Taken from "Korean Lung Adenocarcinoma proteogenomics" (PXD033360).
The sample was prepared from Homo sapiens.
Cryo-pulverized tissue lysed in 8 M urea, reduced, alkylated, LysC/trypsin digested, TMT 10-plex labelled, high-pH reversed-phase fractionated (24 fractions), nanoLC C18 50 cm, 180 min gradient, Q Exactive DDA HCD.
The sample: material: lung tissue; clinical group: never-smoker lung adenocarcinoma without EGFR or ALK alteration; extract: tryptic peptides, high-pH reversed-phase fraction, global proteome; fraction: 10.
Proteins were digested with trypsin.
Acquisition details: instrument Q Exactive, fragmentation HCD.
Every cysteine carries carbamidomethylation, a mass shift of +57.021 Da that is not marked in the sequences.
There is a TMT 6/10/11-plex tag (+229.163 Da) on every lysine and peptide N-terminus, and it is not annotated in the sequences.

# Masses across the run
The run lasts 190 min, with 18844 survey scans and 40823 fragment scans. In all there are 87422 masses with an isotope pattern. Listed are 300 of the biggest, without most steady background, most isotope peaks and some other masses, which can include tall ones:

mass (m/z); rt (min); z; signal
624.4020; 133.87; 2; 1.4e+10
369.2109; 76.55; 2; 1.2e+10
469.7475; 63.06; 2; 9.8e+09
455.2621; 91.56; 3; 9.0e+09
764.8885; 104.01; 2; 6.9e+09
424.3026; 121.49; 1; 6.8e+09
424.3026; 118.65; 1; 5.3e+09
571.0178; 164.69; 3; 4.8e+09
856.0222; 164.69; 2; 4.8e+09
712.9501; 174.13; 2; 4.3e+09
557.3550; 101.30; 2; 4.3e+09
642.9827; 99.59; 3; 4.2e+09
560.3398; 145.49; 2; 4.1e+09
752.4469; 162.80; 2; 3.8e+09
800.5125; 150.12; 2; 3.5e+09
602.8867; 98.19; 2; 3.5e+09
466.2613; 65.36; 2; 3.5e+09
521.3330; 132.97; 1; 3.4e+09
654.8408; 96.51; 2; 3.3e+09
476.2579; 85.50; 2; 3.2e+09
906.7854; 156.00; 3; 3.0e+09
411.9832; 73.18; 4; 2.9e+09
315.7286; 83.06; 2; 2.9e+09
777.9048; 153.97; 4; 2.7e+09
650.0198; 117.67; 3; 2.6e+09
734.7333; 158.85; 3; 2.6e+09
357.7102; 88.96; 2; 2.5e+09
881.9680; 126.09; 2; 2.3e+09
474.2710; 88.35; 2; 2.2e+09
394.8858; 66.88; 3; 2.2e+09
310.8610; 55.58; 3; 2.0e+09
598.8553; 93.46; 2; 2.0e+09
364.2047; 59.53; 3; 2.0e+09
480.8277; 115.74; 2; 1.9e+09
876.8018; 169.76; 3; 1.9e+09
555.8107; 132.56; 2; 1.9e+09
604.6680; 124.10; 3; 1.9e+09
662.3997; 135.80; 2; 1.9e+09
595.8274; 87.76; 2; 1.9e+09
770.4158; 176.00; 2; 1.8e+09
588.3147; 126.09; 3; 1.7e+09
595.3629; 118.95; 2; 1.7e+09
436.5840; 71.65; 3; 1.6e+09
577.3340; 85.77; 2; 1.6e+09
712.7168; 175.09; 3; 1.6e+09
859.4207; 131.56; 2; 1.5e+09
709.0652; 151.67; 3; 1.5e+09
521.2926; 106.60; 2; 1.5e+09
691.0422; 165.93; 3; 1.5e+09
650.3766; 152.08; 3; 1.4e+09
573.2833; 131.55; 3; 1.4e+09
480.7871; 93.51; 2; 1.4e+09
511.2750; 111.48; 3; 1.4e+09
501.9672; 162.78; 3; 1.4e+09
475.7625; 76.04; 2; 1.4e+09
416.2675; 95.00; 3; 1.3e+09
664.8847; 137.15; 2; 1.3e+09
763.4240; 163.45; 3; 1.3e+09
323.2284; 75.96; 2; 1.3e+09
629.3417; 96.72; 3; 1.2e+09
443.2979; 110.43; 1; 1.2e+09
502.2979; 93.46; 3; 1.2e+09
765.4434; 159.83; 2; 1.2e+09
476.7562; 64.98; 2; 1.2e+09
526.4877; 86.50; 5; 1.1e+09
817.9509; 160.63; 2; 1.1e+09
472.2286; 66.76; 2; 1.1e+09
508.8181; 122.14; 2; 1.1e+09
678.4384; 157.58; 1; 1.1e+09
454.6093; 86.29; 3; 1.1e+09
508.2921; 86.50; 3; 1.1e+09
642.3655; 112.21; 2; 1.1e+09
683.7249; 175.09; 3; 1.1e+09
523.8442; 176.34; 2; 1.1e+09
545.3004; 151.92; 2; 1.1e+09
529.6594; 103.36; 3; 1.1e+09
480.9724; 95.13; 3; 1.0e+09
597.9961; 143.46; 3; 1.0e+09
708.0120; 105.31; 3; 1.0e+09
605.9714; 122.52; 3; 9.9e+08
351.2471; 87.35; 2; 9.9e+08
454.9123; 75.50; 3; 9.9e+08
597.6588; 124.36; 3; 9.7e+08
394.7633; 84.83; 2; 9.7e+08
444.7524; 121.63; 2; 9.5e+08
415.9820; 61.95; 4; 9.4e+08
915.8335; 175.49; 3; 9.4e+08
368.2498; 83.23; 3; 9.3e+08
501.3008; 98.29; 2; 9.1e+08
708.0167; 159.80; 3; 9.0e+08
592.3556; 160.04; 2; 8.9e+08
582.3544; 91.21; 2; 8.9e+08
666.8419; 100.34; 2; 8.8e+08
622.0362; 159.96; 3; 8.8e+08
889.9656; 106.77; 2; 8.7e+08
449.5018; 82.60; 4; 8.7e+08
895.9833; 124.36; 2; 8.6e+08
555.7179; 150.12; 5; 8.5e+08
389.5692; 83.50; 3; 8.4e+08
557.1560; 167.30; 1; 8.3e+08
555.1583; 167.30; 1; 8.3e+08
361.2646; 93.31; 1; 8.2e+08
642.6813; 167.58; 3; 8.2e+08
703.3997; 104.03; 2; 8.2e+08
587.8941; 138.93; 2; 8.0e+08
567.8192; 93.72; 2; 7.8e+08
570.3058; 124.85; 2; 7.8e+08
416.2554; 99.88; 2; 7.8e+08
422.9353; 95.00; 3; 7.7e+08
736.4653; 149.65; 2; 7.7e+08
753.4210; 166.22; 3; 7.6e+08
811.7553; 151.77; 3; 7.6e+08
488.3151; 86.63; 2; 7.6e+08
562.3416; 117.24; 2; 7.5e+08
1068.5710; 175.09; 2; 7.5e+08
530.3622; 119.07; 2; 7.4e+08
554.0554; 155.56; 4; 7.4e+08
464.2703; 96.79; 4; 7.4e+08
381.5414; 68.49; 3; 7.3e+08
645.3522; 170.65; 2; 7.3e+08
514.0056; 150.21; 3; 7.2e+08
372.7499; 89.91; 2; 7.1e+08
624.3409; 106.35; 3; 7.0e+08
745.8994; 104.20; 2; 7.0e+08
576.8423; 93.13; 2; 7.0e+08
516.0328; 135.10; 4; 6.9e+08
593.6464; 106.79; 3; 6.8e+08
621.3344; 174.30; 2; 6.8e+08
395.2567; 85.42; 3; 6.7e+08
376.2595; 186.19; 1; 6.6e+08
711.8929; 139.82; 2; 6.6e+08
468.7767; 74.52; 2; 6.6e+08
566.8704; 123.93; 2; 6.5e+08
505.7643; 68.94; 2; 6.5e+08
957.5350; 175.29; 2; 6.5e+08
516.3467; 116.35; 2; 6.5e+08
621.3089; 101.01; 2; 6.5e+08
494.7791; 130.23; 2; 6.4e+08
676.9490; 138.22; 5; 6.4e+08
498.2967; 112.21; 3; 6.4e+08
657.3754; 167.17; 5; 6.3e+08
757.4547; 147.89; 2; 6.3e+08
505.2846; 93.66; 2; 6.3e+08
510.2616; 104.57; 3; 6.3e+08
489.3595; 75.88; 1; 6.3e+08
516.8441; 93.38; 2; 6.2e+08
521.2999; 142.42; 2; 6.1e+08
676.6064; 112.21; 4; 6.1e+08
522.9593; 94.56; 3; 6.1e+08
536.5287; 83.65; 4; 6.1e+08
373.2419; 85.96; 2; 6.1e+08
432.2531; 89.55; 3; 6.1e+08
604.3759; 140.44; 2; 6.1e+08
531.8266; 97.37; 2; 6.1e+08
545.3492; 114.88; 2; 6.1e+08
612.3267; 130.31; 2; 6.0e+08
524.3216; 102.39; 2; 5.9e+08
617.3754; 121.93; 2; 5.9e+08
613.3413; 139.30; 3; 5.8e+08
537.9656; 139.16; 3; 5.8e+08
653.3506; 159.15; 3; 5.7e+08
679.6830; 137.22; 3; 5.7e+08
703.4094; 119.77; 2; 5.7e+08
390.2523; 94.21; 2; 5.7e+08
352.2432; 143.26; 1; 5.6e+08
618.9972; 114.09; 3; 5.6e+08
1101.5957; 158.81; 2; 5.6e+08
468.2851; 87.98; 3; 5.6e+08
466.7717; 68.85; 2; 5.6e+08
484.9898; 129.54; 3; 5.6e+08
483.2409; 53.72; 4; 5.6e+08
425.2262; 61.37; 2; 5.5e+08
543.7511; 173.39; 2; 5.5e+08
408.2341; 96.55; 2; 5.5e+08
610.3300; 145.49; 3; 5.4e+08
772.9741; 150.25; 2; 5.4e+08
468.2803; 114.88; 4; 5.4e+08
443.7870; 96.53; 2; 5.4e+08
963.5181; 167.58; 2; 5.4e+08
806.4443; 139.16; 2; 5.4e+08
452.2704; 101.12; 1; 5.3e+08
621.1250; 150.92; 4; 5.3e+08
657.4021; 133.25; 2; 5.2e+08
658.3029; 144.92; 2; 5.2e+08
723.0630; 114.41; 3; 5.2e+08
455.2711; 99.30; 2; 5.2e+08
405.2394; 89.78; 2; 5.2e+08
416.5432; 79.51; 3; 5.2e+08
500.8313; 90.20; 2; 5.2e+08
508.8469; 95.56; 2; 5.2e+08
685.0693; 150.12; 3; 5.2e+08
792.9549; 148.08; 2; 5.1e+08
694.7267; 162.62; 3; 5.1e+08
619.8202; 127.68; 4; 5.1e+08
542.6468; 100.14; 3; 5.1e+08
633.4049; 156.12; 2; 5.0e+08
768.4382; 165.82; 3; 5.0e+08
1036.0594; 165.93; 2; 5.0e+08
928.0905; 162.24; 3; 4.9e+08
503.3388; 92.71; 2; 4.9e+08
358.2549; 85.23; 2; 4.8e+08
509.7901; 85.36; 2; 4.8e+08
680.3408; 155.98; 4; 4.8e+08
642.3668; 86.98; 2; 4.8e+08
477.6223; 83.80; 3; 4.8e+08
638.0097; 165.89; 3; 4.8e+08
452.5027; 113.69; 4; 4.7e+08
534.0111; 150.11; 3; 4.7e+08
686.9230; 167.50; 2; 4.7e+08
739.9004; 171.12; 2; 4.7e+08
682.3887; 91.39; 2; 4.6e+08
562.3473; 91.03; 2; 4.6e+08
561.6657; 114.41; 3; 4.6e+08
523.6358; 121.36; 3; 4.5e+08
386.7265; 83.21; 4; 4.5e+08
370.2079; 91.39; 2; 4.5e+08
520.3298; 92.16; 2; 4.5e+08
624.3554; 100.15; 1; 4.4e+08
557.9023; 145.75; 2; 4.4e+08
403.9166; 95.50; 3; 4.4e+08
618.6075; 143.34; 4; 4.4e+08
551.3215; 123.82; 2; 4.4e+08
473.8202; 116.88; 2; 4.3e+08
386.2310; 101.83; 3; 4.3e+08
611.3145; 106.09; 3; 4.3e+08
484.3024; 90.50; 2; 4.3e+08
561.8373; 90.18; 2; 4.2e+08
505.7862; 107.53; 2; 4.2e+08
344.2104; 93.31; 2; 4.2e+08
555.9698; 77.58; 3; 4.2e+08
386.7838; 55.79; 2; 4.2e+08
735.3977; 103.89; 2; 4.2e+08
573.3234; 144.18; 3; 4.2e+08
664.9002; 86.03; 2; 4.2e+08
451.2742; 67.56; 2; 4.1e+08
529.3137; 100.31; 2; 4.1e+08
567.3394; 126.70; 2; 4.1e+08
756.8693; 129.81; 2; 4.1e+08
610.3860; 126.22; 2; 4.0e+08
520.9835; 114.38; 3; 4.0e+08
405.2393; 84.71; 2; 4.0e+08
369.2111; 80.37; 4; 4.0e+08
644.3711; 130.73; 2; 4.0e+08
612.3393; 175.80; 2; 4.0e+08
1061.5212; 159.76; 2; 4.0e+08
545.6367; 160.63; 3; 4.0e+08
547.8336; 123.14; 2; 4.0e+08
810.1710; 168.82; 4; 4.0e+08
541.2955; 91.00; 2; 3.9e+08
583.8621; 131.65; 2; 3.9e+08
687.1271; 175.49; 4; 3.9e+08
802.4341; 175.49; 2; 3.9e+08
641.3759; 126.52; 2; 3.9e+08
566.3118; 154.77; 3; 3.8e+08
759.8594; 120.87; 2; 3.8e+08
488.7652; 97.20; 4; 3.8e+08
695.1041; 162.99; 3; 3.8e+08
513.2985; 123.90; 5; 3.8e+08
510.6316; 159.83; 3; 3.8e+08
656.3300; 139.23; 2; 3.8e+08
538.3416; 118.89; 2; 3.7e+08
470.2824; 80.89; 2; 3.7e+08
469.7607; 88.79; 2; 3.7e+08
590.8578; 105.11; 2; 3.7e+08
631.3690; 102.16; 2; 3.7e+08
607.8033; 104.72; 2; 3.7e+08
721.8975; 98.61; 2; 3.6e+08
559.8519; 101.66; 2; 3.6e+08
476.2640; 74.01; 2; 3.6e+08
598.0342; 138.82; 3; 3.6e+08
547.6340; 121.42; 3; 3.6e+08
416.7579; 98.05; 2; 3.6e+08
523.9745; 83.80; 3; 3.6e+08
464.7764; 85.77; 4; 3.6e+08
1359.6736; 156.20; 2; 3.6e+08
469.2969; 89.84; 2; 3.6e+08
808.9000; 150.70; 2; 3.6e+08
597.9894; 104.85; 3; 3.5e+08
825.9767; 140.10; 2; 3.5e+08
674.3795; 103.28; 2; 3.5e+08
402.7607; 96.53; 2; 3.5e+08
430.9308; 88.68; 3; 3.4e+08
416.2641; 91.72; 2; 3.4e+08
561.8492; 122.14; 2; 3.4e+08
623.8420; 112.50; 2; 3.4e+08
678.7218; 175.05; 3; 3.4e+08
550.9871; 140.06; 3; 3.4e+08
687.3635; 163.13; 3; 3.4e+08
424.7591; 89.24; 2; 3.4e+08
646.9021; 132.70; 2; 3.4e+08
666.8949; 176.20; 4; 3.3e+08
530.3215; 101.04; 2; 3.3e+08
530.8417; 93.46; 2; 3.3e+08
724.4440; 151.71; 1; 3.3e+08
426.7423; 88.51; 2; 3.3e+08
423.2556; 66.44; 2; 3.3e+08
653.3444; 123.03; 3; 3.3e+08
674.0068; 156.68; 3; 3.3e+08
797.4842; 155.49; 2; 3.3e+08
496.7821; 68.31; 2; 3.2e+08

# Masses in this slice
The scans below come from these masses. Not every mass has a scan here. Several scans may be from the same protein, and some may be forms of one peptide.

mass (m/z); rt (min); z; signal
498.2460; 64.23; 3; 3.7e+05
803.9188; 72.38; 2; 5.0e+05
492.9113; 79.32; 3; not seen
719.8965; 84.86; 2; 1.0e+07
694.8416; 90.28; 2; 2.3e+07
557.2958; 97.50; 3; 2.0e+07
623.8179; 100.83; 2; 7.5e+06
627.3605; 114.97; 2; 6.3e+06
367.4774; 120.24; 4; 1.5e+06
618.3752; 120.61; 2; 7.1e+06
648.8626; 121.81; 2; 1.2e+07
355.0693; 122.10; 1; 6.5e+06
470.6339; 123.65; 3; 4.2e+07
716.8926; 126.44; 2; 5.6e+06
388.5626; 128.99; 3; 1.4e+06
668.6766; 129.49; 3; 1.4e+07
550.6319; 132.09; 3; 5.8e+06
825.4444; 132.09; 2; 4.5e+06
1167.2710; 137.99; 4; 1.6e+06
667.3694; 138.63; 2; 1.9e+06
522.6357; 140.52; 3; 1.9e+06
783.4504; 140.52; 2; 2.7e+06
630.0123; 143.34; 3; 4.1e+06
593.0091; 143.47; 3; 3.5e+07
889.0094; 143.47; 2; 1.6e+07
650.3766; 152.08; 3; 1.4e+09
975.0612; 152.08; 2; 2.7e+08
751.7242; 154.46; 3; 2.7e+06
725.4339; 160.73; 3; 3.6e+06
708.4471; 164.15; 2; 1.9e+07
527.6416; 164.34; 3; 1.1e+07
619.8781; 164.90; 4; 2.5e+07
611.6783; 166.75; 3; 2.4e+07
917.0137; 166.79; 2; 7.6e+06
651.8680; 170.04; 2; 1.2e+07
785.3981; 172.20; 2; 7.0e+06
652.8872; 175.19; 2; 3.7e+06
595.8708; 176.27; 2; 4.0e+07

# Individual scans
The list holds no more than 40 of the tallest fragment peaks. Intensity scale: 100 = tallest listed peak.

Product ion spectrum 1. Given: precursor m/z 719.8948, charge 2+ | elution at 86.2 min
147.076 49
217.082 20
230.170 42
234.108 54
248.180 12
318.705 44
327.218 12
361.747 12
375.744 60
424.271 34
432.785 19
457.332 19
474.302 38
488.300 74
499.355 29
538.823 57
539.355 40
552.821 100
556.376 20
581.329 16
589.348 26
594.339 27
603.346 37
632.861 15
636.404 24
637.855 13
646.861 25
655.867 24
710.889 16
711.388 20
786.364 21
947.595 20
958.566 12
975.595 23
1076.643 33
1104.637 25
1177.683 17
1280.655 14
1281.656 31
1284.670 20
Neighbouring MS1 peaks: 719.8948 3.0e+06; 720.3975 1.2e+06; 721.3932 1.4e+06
Marked peaks:
147.076,y1
217.082,y2-NH3
230.170,whole tag
234.108,y2
375.744,b5^2+
424.271,b6^2+
488.300,b7^2+
499.355,b2
539.355,b3-NH3
552.821,b8^2+
556.376,b3
594.339,b9-H2O^2+
603.346,b9^2+
636.404,b4-NH3
637.855,b10-H2O^2+
646.861,b10^2+
710.889,precursor-H2O^2+
711.388,precursor-NH3^2+
786.364,y7
947.595,a7
958.566,b7-NH3
975.595,b7
1076.643,a8
1104.637,b8
Candidates, best first:
  LRGPPPQETSQ (99%)

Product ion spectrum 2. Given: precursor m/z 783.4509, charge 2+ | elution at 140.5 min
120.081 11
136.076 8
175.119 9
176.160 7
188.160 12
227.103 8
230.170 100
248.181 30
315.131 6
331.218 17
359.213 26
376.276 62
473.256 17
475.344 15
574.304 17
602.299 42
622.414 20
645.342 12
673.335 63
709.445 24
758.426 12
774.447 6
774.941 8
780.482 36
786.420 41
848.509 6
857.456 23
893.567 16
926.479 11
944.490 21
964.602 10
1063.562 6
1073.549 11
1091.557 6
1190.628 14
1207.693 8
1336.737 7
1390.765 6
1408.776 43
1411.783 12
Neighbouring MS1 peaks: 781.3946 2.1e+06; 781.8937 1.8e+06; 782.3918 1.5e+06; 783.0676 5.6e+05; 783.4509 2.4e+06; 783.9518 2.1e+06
Marked peaks:
120.081,imm(F)
230.170,whole tag
315.131,internal NEA
331.218,a1
359.213,b1
376.276,y1
473.256,b2
475.344,y2
574.304,a3
602.299,b3
622.414,y3
645.342,a4
673.335,b4
709.445,y4
758.426,a5
774.447,precursor-H2O^2+
774.941,precursor-NH3^2+
780.482,y5
786.420,b5
857.456,b6
893.567,y6
926.479,b7-H2O
944.490,b7
964.602,y7
1063.562,a8
1073.549,b8-H2O
1091.557,b8
1190.628,b9
1207.693,y9
Candidates, best first:
  ENEAIASFVK (99%)

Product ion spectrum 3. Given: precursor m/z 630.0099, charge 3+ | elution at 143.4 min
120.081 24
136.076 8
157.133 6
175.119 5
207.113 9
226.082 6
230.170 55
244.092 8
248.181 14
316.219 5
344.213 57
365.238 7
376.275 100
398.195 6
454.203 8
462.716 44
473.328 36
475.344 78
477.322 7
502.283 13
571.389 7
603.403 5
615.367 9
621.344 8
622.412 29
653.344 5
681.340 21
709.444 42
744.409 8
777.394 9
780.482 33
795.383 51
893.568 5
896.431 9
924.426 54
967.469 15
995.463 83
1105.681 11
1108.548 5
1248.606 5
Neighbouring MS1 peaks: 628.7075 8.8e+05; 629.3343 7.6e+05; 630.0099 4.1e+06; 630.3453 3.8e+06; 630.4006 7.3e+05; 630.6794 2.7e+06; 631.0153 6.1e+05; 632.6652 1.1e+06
Marked peaks:
120.081,imm(F)
226.082,internal EN-H2O
230.170,whole tag
244.092,internal EN
316.219,a1
344.213,b1
376.275,y1
475.344,y2
622.412,y3
653.344,a4
681.340,b4
709.444,y4
780.482,y5
795.383,b5
893.568,y6
896.431,a6
924.426,b6
967.469,a7
995.463,b7
1108.548,b8
1248.606,b10-H2O
Candidates, best first:
  NPE[Dehydrated]ENEAIASFVK (45%)
  NPEE[Dehydrated]NEAIASFVK (45%)
The fragments leave the site open.

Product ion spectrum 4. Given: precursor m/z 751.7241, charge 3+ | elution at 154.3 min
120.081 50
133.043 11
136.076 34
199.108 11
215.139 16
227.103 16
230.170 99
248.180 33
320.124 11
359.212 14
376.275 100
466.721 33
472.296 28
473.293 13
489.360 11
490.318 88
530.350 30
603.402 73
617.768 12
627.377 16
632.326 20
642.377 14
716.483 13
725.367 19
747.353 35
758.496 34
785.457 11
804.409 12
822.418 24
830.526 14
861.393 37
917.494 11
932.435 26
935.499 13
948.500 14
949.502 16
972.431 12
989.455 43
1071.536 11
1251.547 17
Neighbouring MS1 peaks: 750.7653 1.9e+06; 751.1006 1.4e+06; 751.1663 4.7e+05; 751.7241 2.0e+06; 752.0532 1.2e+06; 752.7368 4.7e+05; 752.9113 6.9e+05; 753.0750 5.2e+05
Marked peaks:
120.081,imm(F)
133.043,imm(C(cam))
230.170,whole tag
320.124,internal GFD
359.212,b1
376.275,y1
472.296,b2
473.293,y2-NH3
490.318,y2
603.402,y3
632.326,b3
716.483,y4
747.353,b4
830.526,y5
861.393,b5
932.435,b6
972.431,b7-NH3
989.455,b7
1251.547,b9
Candidates, best first:
  Q[Deamidated]LCDNAGFDATNILNK (99%)

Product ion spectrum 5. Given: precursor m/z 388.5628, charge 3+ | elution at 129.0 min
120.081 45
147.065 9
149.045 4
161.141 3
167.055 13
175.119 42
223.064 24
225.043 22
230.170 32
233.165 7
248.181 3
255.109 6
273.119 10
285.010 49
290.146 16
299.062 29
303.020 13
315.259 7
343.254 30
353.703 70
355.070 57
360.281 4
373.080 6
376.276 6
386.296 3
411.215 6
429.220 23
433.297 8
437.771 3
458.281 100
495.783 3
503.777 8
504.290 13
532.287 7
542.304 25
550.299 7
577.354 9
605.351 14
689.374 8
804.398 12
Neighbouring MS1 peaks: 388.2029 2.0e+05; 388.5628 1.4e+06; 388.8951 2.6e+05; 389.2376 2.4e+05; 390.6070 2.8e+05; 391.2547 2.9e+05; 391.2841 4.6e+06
Marked peaks:
120.081,imm(F)
175.119,y1
230.170,whole tag
273.119,y2-NH3
290.146,y2
315.259,a1
343.254,b1
353.703,y5^2+
411.215,y6^2+
429.220,y3-NH3
437.771,b5^2+
458.281,b2
532.287,internal DFLR
542.304,y4-NH3
577.354,a3
605.351,b3
689.374,y5-NH3
804.398,y6-NH3
Candidates, best first:
  LDFLRDR (85%)
  something else (15%)

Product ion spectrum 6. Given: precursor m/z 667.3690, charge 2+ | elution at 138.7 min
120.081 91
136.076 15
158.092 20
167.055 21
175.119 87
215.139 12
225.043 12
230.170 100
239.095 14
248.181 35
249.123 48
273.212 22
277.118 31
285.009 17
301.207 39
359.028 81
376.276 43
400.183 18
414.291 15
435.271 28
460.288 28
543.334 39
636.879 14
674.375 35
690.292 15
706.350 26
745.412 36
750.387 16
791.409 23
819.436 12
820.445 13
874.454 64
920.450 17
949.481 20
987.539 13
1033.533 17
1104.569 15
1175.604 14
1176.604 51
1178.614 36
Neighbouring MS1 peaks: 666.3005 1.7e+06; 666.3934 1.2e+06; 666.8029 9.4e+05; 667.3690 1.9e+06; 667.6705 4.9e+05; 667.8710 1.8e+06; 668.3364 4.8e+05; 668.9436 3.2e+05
Marked peaks:
158.092,y1-NH3
175.119,y1
230.170,whole tag
273.212,a1
301.207,b1
414.291,b2
460.288,y4
543.334,b3
674.375,b4
745.412,b5
791.409,y7
874.454,b6
920.450,y8
987.539,b7
1033.533,y9
Candidates, best first:
  ALEMAELTAR (99%)

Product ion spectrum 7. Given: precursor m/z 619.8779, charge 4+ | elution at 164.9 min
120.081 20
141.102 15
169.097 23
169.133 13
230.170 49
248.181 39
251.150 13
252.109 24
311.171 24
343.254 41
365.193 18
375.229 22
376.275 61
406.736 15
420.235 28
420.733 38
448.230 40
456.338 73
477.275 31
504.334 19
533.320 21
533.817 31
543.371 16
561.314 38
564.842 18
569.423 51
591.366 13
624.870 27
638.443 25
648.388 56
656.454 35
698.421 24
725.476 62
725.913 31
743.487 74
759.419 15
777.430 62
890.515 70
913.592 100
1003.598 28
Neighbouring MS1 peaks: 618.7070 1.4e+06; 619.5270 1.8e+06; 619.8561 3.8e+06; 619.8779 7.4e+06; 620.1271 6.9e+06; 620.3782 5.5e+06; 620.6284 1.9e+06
Marked peaks:
230.170,whole tag
251.150,internal HL
252.109,internal NH
311.171,internal PVN
343.254,b1
365.193,internal NHL
376.275,y1
448.230,internal PVNH
456.338,b2
504.334,y2
561.314,internal PVNHL
569.423,b3
591.366,y3
638.443,b4-H2O
648.388,y4
656.454,b4
725.476,b5-H2O
725.913,y11^2+
743.487,b5
759.419,y5-H2O
777.430,y5
890.515,y6
913.592,b7
1003.598,y7
Candidates, best first:
  LLLSSLGIPVNHLIEGSQK (99%)

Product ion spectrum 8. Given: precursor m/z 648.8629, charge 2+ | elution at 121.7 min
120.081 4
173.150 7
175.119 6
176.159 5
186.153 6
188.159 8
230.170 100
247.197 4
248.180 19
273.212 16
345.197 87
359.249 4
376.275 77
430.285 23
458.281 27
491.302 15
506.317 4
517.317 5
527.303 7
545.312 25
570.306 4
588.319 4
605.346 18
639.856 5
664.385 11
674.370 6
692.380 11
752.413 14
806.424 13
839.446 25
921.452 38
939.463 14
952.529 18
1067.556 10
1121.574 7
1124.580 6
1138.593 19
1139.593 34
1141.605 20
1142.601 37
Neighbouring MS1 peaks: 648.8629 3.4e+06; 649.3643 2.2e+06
Marked peaks:
120.081,imm(F)
230.170,whole tag
345.197,b1
359.249,y1-NH3
376.275,y1
430.285,a2
458.281,b2
491.302,y2
517.317,a3
527.303,b3-H2O
545.312,b3
588.319,y3-NH3
605.346,y3
639.856,precursor-H2O^2+
664.385,a4
674.370,b4-H2O
692.380,b4
752.413,y4
806.424,b5
839.446,y5
921.452,b6
952.529,y6
Candidates, best first:
  N[Deamidated]ISFNDK (99%)

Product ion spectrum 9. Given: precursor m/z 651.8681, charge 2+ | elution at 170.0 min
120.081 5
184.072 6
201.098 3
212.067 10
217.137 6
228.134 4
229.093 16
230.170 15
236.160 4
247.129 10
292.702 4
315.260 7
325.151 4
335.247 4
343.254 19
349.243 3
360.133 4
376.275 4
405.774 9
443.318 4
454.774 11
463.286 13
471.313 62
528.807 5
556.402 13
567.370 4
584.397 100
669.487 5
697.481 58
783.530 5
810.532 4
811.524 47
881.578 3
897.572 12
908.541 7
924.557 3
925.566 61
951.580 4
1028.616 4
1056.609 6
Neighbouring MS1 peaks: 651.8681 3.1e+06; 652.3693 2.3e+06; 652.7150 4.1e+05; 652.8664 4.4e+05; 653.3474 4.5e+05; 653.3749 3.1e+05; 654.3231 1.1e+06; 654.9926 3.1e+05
Marked peaks:
201.098,internal NN-CO
228.134,internal IN
229.093,internal NN
230.170,whole tag
247.129,y2
315.260,a1
343.254,b1
360.133,internal NNM
443.318,a2
471.313,b2
556.402,a3
567.370,b3-NH3
584.397,b3
669.487,a4
697.481,b4
783.530,a5
811.524,b5
897.572,a6
908.541,b6-NH3
925.566,b6
1028.616,a7
1056.609,b7
Candidates, best first:
  IQLINNMLD (99%)

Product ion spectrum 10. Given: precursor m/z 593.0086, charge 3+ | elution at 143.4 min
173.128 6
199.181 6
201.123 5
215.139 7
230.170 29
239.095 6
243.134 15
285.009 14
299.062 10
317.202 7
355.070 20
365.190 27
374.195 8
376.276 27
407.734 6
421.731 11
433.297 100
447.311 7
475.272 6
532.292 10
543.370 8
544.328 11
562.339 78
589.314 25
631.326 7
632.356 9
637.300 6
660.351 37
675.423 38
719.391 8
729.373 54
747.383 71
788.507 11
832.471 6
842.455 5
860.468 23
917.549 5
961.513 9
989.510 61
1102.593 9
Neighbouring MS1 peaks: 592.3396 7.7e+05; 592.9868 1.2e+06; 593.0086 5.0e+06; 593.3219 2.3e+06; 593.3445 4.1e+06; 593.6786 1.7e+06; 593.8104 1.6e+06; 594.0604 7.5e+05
Marked peaks:
173.128,internal SL-CO
201.123,internal SL
215.139,internal LE-CO
230.170,whole tag
243.134,internal LE
317.202,b1
376.276,y1
433.297,y2
475.272,b3
532.292,b4
544.328,y3-H2O
562.339,y3
589.314,b5
632.356,a6
660.351,b6
675.423,y4
719.391,a7
729.373,b7-H2O
747.383,b7
788.507,y5
832.471,a8
842.455,b8-H2O
860.468,b8
917.549,y6
961.513,a9
989.510,b9
1102.593,b10
Candidates, best first:
  STGGGASLELLEGK (99%)

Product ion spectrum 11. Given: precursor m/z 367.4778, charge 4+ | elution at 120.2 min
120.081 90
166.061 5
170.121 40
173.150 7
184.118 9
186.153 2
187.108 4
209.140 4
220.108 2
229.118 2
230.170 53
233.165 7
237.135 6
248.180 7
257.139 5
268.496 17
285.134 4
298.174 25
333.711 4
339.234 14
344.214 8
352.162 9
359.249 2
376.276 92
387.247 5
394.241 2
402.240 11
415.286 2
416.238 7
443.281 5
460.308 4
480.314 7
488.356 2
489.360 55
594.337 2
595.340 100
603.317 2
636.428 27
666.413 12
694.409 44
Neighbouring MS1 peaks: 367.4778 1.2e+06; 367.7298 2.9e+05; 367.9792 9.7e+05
Marked peaks:
120.081,imm(F)
184.118,b1^2+
209.140,internal VH-CO
229.118,internal ID
230.170,whole tag
237.135,internal VH
257.139,internal HF-CO
285.134,internal HF
298.174,b3^2+
339.234,a1
352.162,internal DVH
359.249,y1-NH3
376.276,y1
387.247,y4^2+
416.238,b5^2+
480.314,b2
489.360,y2
595.340,b3
636.428,y3
666.413,a4
694.409,b4
Candidates, best first:
  HIDVHFLK (99%)

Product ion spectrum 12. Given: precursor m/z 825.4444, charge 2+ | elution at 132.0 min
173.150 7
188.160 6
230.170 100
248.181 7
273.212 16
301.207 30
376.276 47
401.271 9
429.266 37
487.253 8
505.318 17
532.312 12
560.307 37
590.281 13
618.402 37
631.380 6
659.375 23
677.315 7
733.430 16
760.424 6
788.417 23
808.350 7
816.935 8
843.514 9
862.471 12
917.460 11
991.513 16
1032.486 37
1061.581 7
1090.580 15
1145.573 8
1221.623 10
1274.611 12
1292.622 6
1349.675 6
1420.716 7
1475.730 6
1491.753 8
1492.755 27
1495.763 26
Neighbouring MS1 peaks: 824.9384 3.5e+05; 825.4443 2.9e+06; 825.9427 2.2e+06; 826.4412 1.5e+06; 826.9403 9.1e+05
Marked peaks:
230.170,whole tag
273.212,a1
301.207,b1
376.276,y1
401.271,a2
429.266,b2
487.253,y6-H2O^2+
505.318,y2
532.312,a3
560.307,b3
618.402,y3
631.380,a4
659.375,b4
733.430,y4
760.424,a5
788.417,b5
816.935,precursor-NH3^2+
862.471,y5
917.460,b6
991.513,y6
1032.486,b7
1090.580,y7
1145.573,b8
1221.623,y8
1274.611,b9
1349.675,y9
Candidates, best first:
  AQMVQ[Deamidated]EDLEK (99%)

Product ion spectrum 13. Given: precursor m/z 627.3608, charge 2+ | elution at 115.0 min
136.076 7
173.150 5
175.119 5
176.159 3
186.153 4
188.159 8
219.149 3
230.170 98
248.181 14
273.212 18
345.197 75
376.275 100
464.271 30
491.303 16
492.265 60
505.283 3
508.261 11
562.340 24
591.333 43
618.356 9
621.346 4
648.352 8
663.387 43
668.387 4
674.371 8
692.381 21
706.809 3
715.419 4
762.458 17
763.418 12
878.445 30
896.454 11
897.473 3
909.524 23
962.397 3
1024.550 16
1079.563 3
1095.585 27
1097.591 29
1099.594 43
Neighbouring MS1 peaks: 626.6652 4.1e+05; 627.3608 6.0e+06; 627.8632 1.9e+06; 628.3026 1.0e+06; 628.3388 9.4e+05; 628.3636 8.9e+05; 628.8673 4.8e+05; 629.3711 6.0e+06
Marked peaks:
230.170,whole tag
345.197,b1
376.275,y1
464.271,a2
491.303,y2
492.265,b2
562.340,y3
591.333,b3
618.356,precursor-H2O^2+
663.387,y4
674.371,b4-H2O
692.381,b4
762.458,y5
763.418,b5
878.445,b6
909.524,y6
Candidates, best first:
  DFVTADK (99%)

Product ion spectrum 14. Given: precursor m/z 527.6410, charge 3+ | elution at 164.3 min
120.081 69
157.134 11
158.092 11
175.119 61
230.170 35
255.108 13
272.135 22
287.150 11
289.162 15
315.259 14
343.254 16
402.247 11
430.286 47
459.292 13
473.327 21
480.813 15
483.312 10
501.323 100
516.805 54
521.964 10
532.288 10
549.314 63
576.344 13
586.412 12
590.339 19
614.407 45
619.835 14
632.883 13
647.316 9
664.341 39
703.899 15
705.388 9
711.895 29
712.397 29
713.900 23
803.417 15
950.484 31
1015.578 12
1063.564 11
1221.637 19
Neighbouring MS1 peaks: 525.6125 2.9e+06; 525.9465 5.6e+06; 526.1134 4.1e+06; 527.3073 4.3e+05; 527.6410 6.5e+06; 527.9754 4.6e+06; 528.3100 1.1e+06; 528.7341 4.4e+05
Marked peaks:
120.081,imm(F)
158.092,y1-NH3
175.119,y1
230.170,whole tag
272.135,y2-NH3
289.162,y2
315.259,a1
343.254,b1
402.247,y3
430.286,b2
459.292,b6^2+
473.327,a3
483.312,b3-H2O
501.323,b3
516.805,b7^2+
521.964,precursor-NH3^3+
532.288,y4-NH3
549.314,y4
586.412,a4
590.339,b8^2+
614.407,b4
619.835,y10^2+
647.316,y5-NH3
664.341,y5
703.899,b10^2+
803.417,y6-NH3
950.484,y7-NH3
1015.578,b7-NH3
1063.564,y8-NH3
1221.637,y10-NH3
Candidates, best first:
  LSAIFRDFLNR (99%)

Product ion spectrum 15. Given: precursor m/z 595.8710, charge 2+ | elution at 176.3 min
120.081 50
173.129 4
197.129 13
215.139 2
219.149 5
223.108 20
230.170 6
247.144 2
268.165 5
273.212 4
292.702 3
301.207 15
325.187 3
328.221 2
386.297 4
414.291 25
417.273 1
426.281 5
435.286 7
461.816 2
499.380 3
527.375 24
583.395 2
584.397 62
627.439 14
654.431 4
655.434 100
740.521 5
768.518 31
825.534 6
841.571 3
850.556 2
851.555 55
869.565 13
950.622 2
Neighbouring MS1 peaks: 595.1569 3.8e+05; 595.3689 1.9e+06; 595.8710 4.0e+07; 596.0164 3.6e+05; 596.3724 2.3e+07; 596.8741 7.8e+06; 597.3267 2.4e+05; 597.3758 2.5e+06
Marked peaks:
120.081,imm(F)
197.129,internal LT-H2O
215.139,internal LT
219.149,internal VF-CO
223.108,y2
230.170,whole tag
247.144,internal VF
273.212,a1
301.207,b1
386.297,a2
414.291,b2
499.380,a3
527.375,b3
584.397,b4
627.439,a5
655.434,b5
740.521,a6
768.518,b6
841.571,a7
851.555,b7-H2O
869.565,b7
950.622,b8-H2O
Candidates, best first:
  ALLGALTVFG (99%)

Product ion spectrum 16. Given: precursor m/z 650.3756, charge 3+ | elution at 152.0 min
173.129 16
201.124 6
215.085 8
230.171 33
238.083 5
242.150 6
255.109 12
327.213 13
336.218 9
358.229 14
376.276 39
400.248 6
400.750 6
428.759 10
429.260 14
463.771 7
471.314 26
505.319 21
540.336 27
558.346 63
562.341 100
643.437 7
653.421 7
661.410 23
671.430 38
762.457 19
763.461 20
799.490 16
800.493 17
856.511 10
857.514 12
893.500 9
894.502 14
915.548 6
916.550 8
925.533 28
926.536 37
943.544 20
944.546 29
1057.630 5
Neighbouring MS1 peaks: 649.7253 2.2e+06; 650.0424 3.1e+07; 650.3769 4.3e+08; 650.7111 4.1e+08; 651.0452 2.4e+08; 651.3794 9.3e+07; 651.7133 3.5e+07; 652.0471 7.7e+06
Marked peaks:
173.129,internal LS-CO
201.124,internal LS
230.171,whole tag
242.150,internal LQ
358.229,b2
376.276,y1
471.314,b3
505.319,y2
540.336,b4-H2O
558.346,b4
562.341,y3
643.437,a5
653.421,b5-H2O
661.410,y4
671.430,b5
762.457,y5
799.490,b6
856.511,b7
893.500,y6
915.548,a8
925.533,b8-H2O
943.544,b8
Candidates, best first:
  GALSLQGSIMTVGEK (99%)

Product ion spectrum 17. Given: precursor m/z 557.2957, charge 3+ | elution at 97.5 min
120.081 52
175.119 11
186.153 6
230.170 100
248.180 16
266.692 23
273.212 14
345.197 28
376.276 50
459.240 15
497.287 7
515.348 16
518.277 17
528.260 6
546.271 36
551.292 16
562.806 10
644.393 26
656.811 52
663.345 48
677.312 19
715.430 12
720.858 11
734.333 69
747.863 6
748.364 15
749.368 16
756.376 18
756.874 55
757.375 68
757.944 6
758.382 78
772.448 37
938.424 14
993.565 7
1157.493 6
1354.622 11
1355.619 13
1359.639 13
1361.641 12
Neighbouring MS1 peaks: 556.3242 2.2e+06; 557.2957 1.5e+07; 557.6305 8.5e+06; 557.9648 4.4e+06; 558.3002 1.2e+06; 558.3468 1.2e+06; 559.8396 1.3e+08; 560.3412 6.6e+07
Marked peaks:
120.081,imm(F)
230.170,whole tag
266.692,y2^2+
345.197,b1
376.276,y1
459.240,b2
497.287,y7^2+
515.348,y2-NH3
518.277,a3
528.260,b3-H2O
546.271,b3
551.292,precursor-H2O^3+
562.806,y8^2+
644.393,y3-NH3
663.345,y10^2+
677.312,b4
715.430,y4-NH3
734.333,b5
772.448,y5-NH3
938.424,b7
993.565,y7
Candidates, best first:
  DNSMGFGAERK (99%)

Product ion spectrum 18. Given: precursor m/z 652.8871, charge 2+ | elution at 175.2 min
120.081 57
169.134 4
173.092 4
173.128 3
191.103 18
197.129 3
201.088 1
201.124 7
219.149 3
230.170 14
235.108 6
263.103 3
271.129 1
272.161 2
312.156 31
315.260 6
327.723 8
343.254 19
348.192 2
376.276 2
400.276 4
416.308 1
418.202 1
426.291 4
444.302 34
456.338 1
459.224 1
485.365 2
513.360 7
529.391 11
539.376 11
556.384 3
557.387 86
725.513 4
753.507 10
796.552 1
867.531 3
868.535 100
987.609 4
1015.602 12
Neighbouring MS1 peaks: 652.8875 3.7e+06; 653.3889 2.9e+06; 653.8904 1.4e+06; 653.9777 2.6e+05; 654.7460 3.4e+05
Marked peaks:
120.081,imm(F)
169.134,internal PV-CO
173.092,y2-H2O
173.128,internal VT-CO
191.103,y2
197.129,internal PV
201.124,internal VT
230.170,whole tag
235.108,internal DF-CO
263.103,internal DF
272.161,y3-H2O
312.156,internal PVD
315.260,a1
343.254,b1
348.192,internal FVT
416.308,a2
426.291,b2-H2O
444.302,b2
459.224,internal PVDF
529.391,a3
539.376,b3-H2O
557.387,b3
725.513,a5
753.507,b5
868.535,b6
987.609,a7
1015.602,b7
Candidates, best first:
  ITLPVDFVTA (99%)

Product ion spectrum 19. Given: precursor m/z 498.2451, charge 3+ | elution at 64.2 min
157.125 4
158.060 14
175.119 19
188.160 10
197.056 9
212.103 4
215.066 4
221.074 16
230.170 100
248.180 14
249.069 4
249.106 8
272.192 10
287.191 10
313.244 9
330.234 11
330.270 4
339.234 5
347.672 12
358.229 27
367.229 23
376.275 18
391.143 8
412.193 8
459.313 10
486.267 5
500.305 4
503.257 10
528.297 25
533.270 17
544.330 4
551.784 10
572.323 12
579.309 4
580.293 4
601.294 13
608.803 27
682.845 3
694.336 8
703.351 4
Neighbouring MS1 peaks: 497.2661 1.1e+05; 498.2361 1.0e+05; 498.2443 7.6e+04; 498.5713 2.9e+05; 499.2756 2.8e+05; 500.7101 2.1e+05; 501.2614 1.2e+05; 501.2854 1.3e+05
Marked peaks:
230.170,whole tag
339.234,a1
347.672,b4^2+
367.229,b1
376.275,y1
412.193,b5^2+
459.313,y2-CH4SO
579.309,b3
694.336,b4
Candidates, best first:
  HPDDEM[Oxidation]M[Oxidation]K (98%)

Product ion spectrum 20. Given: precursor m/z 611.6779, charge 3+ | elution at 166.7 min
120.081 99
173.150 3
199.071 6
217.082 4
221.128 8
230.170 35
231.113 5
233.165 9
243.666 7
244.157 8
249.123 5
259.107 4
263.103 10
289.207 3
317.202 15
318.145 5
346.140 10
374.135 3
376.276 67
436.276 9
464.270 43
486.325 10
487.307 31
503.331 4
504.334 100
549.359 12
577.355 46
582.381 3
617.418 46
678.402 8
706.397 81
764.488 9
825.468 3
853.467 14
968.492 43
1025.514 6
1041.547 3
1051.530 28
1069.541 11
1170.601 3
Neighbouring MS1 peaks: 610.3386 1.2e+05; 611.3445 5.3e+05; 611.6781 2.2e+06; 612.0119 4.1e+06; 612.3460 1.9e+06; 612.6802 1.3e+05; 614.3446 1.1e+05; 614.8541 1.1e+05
Marked peaks:
120.081,imm(F)
199.071,internal DT-H2O
217.082,internal DT
221.128,internal TF-CO
230.170,whole tag
231.113,internal TF-H2O
244.157,y2-NH3^2+
249.123,internal TF
263.103,internal FD
289.207,a1
317.202,b1
376.276,y1
436.276,a2
464.270,b2
486.325,y2-H2O
487.307,y2-NH3
504.334,y2
549.359,a3
577.355,b3
617.418,y3
678.402,a4
706.397,b4
764.488,y4
825.468,a5
853.467,b5
968.492,b6
1041.547,a7
1051.530,b7-H2O
1069.541,b7
Candidates, best first:
  SFIEFDTFIQK (99%)

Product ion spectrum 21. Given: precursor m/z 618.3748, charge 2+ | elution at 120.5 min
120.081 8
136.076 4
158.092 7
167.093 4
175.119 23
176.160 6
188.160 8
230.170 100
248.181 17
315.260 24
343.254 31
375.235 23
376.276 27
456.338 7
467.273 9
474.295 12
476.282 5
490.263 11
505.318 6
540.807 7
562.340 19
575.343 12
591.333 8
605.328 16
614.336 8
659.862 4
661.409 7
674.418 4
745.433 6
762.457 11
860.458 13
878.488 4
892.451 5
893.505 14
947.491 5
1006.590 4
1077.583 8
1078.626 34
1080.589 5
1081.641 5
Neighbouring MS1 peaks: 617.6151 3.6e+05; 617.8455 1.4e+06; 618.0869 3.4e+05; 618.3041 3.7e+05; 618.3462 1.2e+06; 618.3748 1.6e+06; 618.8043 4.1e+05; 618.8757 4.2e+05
Against scan 16, this peptide measures about 713.37 Da lighter. The peaks in common include scan 16's y1, y2, y3, y4, y5 and y6.
Marked peaks:
230.170,whole tag
315.260,a1
343.254,b1
376.276,y1
474.295,b2
505.318,y2
562.340,y3
575.343,b3
661.409,y4
745.433,y5-NH3
762.457,y5
893.505,y6
Candidates, best first:
  IMTVGEK (99%)

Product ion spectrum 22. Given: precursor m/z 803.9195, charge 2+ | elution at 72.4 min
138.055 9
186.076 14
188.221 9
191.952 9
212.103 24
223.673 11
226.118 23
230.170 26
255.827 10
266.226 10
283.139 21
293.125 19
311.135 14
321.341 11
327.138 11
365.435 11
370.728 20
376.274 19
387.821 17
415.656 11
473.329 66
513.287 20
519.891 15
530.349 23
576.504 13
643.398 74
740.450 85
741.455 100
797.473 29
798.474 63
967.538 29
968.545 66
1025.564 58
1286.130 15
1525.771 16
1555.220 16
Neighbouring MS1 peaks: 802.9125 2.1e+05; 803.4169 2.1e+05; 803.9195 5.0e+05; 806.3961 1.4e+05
Marked peaks: no assignments
Candidates, best first: unknown

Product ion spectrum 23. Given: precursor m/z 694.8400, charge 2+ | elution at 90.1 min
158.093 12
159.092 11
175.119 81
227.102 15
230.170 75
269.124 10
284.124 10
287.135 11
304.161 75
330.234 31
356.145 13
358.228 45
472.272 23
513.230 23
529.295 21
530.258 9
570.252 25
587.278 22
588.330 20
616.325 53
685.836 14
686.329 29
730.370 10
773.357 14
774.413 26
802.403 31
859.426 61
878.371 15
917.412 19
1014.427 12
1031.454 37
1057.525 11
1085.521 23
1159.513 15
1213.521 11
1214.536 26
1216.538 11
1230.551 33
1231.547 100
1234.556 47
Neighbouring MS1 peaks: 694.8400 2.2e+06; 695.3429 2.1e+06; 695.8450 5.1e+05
Marked peaks:
158.093,y1-NH3
159.092,imm(W)
175.119,y1
227.102,internal PE
230.170,whole tag
284.124,internal GPE
287.135,y2-NH3
304.161,y2
330.234,a1
356.145,internal PEE
358.228,b1
472.272,b2
513.230,y4-NH3
529.295,b3
530.258,y4
570.252,y5-NH3
587.278,y5
588.330,a4
616.325,b4
685.836,precursor-H2O^2+
686.329,precursor-NH3^2+
773.357,y6
774.413,a5
802.403,b5
859.426,b6
917.412,y8
1014.427,y9-NH3
1031.454,y9
1057.525,a8
1085.521,b8
Candidates, best first:
  QNGSWGPEER (99%)

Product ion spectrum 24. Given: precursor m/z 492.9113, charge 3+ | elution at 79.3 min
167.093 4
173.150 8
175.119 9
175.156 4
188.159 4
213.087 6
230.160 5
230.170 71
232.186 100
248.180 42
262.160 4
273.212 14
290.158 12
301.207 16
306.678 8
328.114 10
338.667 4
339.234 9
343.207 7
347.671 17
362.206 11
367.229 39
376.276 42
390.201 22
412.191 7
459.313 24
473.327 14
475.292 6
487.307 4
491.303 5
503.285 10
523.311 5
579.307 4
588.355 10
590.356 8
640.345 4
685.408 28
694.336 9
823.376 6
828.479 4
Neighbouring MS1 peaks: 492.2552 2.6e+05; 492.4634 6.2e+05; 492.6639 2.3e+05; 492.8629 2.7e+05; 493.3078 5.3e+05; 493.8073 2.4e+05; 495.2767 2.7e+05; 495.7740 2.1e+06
Against scan 19, the neutral mass is about 16.00 Da lighter. Recurring here: that scan's b1, b3, b4, b4^2+, b5^2+ and y1.
Marked peaks:
230.160,y2-CH4SO^2+
230.170,whole tag
262.160,y2^2+
290.158,b3^2+
328.114,internal PDD
338.667,b4-H2O^2+
339.234,a1
347.671,b4^2+
367.229,b1
376.276,y1
412.191,b5^2+
459.313,y2-CH4SO
523.311,y2
579.307,b3
590.356,y3-CH4SO
694.336,b4
823.376,b5
Candidates, best first:
  HPDDEMM[Oxidation]K (98%)

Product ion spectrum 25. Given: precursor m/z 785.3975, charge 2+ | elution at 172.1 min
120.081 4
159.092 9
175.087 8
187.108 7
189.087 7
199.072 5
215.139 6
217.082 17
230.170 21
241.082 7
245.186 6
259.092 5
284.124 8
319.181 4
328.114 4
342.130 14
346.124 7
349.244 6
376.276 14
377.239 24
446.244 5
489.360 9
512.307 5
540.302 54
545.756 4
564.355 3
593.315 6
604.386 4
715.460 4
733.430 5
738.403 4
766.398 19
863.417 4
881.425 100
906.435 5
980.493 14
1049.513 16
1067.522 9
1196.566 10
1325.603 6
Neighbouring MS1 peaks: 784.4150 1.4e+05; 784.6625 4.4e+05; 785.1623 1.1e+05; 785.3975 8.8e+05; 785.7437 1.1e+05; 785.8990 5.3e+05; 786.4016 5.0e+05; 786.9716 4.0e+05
Marked peaks:
120.081,imm(F)
187.108,internal VS
189.087,internal SE-CO
199.072,internal SE-H2O
217.082,internal SE
230.170,whole tag
241.082,internal EE-H2O
245.186,y2
259.092,internal EE
328.114,internal SEE-H2O
342.130,internal PED
346.124,internal SEE
349.244,a1
377.239,b1
512.307,a2
540.302,b2
738.403,a4
766.398,b4
863.417,b5-H2O
881.425,b5
980.493,b6
1049.513,b7-H2O
1067.522,b7
1196.566,b8
1325.603,b9
Candidates, best first:
  FYPEDVSEELI (99%)

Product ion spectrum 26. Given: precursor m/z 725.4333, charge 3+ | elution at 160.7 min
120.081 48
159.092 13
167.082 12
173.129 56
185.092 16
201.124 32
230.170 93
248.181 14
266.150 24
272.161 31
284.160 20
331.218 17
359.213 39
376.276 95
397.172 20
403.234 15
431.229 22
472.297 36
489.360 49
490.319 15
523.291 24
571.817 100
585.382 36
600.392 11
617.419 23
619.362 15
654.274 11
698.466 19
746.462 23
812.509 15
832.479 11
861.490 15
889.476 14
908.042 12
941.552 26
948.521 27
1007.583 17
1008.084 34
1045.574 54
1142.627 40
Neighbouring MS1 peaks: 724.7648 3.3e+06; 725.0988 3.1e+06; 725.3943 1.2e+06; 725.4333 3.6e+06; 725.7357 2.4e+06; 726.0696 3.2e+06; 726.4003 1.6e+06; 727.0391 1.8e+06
Marked peaks:
230.170,whole tag
331.218,a1
359.213,b1
376.276,y1
472.297,b2
490.319,y2
585.382,b3
619.362,y3
698.466,b4
812.509,b5
889.476,y5-NH3
941.552,b6
Candidates, best first:
  ELIINEILVMRENK isolated at M+2 (99%)

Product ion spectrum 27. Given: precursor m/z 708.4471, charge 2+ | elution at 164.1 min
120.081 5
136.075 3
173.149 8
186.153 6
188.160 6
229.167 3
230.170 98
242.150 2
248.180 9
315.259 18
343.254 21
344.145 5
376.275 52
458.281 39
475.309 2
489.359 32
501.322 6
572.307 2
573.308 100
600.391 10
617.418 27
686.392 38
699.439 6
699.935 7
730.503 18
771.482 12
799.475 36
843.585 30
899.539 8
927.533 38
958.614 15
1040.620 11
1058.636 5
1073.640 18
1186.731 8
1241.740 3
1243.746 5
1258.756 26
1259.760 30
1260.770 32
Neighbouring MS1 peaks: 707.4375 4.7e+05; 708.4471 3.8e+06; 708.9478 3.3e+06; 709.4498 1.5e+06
Marked peaks:
230.170,whole tag
242.150,internal LQ
315.259,a1
343.254,b1
344.145,internal DDL
376.275,y1
458.281,b2
489.359,y2
573.308,b3
600.391,y3-NH3
617.418,y3
686.392,b4
699.439,precursor-H2O^2+
699.935,precursor-NH3^2+
730.503,y4
771.482,a5
799.475,b5
843.585,y5
899.539,a6
927.533,b6
958.614,y6
1040.620,b7
1073.640,y7
Candidates, best first:
  LDDLLQLK (99%)

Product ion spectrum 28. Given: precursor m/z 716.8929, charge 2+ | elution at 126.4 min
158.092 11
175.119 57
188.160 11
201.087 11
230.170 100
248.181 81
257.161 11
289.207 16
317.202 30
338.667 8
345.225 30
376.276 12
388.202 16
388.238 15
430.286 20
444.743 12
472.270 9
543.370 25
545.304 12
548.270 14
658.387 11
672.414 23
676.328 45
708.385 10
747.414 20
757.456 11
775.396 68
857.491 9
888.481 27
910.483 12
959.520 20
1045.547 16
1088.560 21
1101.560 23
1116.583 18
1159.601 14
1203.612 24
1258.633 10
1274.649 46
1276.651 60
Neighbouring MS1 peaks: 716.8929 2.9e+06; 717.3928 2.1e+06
Marked peaks:
158.092,y1-NH3
175.119,y1
201.087,internal AE
230.170,whole tag
257.161,y2-NH3
289.207,a1
317.202,b1
345.225,y3
388.238,b2
545.304,y5
548.270,b3
658.387,y6
676.328,b4
708.385,precursor-NH3^2+
757.456,y7
775.396,b5
888.481,b6
959.520,b7
1045.547,y9
1088.560,b8
1116.583,y10
1159.601,b9
Candidates, best first:
  SACQVIAEAVR (99%)

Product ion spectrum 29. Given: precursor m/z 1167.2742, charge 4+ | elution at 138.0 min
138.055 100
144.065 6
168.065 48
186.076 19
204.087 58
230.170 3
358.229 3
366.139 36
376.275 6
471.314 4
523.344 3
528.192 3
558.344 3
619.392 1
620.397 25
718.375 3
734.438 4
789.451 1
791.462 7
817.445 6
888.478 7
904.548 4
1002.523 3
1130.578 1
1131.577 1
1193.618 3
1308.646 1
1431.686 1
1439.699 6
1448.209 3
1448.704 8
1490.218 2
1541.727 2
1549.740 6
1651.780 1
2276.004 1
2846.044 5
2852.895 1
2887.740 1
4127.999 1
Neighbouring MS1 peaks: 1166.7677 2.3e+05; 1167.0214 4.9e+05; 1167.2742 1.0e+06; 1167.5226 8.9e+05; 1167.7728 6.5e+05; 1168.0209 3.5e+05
Marked peaks:
138.055,HexNAc fragment
144.065,HexNAc fragment
168.065,HexNAc-2H2O
186.076,HexNAc-H2O
204.087,HexNAc
230.170,whole tag
358.229,b1
366.139,HexHexNAc
376.275,y1
471.314,b2
523.344,y2
528.192,Hex2HexNAc
558.344,b3
620.397,y3
718.375,b4
734.438,y4
789.451,a5
791.462,y5
817.445,b5
888.478,b6
904.548,y6
1002.523,b7
1130.578,b8
1131.577,b8 iso1
1193.618,y8
1308.646,y9
1448.209,Y0^2+
1448.704,Y0^2+ iso1
1549.740,Y1^2+
1651.780,y13
2276.004,b19
Candidates, best first:
  QLSCVANQNGSQADCELGNPFK with an N-glycan of about 1769 Da, composition not settled, taking the precursor as the M+2 isotope peak (90%)

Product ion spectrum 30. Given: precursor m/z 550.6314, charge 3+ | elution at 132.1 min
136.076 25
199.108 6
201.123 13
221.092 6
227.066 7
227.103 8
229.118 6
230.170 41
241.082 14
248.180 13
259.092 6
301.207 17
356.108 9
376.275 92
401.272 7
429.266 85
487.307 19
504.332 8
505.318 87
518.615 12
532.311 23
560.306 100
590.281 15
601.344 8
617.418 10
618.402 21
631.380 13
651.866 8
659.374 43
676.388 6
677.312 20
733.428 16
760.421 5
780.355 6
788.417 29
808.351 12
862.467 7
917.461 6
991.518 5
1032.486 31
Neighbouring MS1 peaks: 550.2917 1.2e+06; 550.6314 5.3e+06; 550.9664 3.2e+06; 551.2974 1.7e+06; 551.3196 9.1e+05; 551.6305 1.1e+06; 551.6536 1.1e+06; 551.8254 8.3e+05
The same neutral mass as scan 12, in a different charge state and at about the same time. The peaks in common include scan 12's b6, b7, y1, y2, y3, y4, y5 and y6.
Marked peaks:
201.123,internal VQ[Deamidated]-CO
229.118,internal VQ[Deamidated]
230.170,whole tag
241.082,internal Q[Deamidated]E-H2O
259.092,internal Q[Deamidated]E
301.207,b1
376.275,y1
401.272,a2
429.266,b2
487.307,y2-H2O
505.318,y2
532.311,a3
560.306,b3
618.402,y3
631.380,a4
659.374,b4
733.428,y4
760.421,a5
788.417,b5
862.467,y5
917.461,b6
991.518,y6
1032.486,b7
Candidates, best first:
  AQMVQ[Deamidated]EDLEK (99%)

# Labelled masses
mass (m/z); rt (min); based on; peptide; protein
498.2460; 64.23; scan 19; HPDDEM[Oxidation]M[Oxidation]K; CRTAP
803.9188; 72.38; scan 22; unassigned; -
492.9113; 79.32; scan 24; HPDDEMM[Oxidation]K; CRTAP
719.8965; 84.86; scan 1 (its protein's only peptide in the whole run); LRGPPPQETSQ; MYH11 (rests on one peptide)
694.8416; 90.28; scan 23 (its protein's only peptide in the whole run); QNGSWGPEER; LGALS9 (rests on one peptide)
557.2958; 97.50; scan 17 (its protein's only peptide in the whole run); DNSMGFGAERK; CSDE1 (rests on one peptide)
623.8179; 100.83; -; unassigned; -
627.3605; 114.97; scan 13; DFVTADK; PGK1
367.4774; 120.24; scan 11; HIDVHFLK; ITGA6
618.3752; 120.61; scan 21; IMTVGEK; SFTPA1 (or a close relative)
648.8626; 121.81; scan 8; N[Deamidated]ISFNDK; MSN (or a close relative)
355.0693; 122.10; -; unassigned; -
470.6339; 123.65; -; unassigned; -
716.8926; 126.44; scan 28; SACQVIAEAVR; CCT7
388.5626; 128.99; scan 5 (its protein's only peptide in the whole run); LDFLRDR; PGGT1B (rests on one peptide)
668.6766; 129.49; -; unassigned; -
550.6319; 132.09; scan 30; AQMVQ[Deamidated]EDLEK; MSN
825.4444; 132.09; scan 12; AQMVQ[Deamidated]EDLEK; MSN
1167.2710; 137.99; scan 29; QLSCVANQNGSQADCELGNPFK carrying about 1769 Da of N-glycan of unsettled composition, taking the precursor as the M+2 isotope peak; ITGA6
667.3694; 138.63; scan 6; ALEMAELTAR; MSN
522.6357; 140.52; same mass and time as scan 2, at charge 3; ENEAIASFVK; SFTPA1 (or a close relative)
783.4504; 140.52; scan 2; ENEAIASFVK; SFTPA1 (or a close relative)
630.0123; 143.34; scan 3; NPE[Dehydrated]ENEAIASFVK (site uncertain); SFTPA1 (or a close relative)
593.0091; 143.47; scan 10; STGGGASLELLEGK; PGK1 (or a close relative)
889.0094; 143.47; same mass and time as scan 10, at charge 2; STGGGASLELLEGK; PGK1 (or a close relative)
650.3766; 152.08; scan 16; GALSLQGSIMTVGEK; SFTPA1 (or a close relative)
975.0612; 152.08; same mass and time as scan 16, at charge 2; GALSLQGSIMTVGEK; SFTPA1 (or a close relative)
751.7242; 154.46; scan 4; Q[Deamidated]LCDNAGFDATNILNK; CCT7
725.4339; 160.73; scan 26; ELIINEILVMRENK isolated at M+2; PAK1 (or a close relative)
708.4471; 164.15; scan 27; LDDLLQLK; CCT7
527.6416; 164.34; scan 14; LSAIFRDFLNR; PAK1
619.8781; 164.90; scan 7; LLLSSLGIPVNHLIEGSQK; SCGB3A1
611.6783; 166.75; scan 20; SFIEFDTFIQK; SEC22B
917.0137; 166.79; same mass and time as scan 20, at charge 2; SFIEFDTFIQK; SEC22B
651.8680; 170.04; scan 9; IQLINNMLD; PGK1
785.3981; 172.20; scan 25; FYPEDVSEELI; MSN
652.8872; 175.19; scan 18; ITLPVDFVTA; PGK1
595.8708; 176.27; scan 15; ALLGALTVFG; SCGB3A1

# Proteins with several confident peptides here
- Scans 2, 3, 16 and 21: 4 peptides of Pulmonary surfactant-associated protein A1 (SFTPA1, Q8IWL2). These scans cover residues 123-137 and 167-179 of its 248 residues. Each could also come from a close relative.
- Scans 4, 27 and 28: 3 peptides of T-complex protein 1 subunit eta (CCT7, Q99832). These scans cover residues 27-37, 186-193 and 448-463 of its 543 residues.
- Scans 6, 8, 12, 25 and 30: 4 peptides of Moesin (MSN, P26038). These scans cover residues 84-94, 247-253, 418-427 and 449-458 of its 577 residues. 1 of the peptides could also come from a close relative.
- Scans 7 and 15: 2 peptides of Secretoglobin family 3A member 1 (SCGB3A1, Q96QR1). These scans cover residues 59-77 and 95-104 of its 104 residues.
- Scans 9, 10, 13 and 18: 4 peptides of Phosphoglycerate kinase 1 (PGK1, P00558). These scans cover residues 221-229, 280-291 and 393-406 of its 417 residues. 1 of the peptides could also come from a close relative.
- Scans 11 and 29: 2 peptides of Integrin alpha-6 (ITGA6, P23229). These scans cover residues 655-662 and 762-783 of its 1130 residues.
- Scans 14 and 26: 2 peptides of Serine/threonine-protein kinase PAK 1 (PAK1, Q13153). These scans cover residues 310-323 and 490-500 of its 545 residues. 1 of the peptides could also come from a close relative.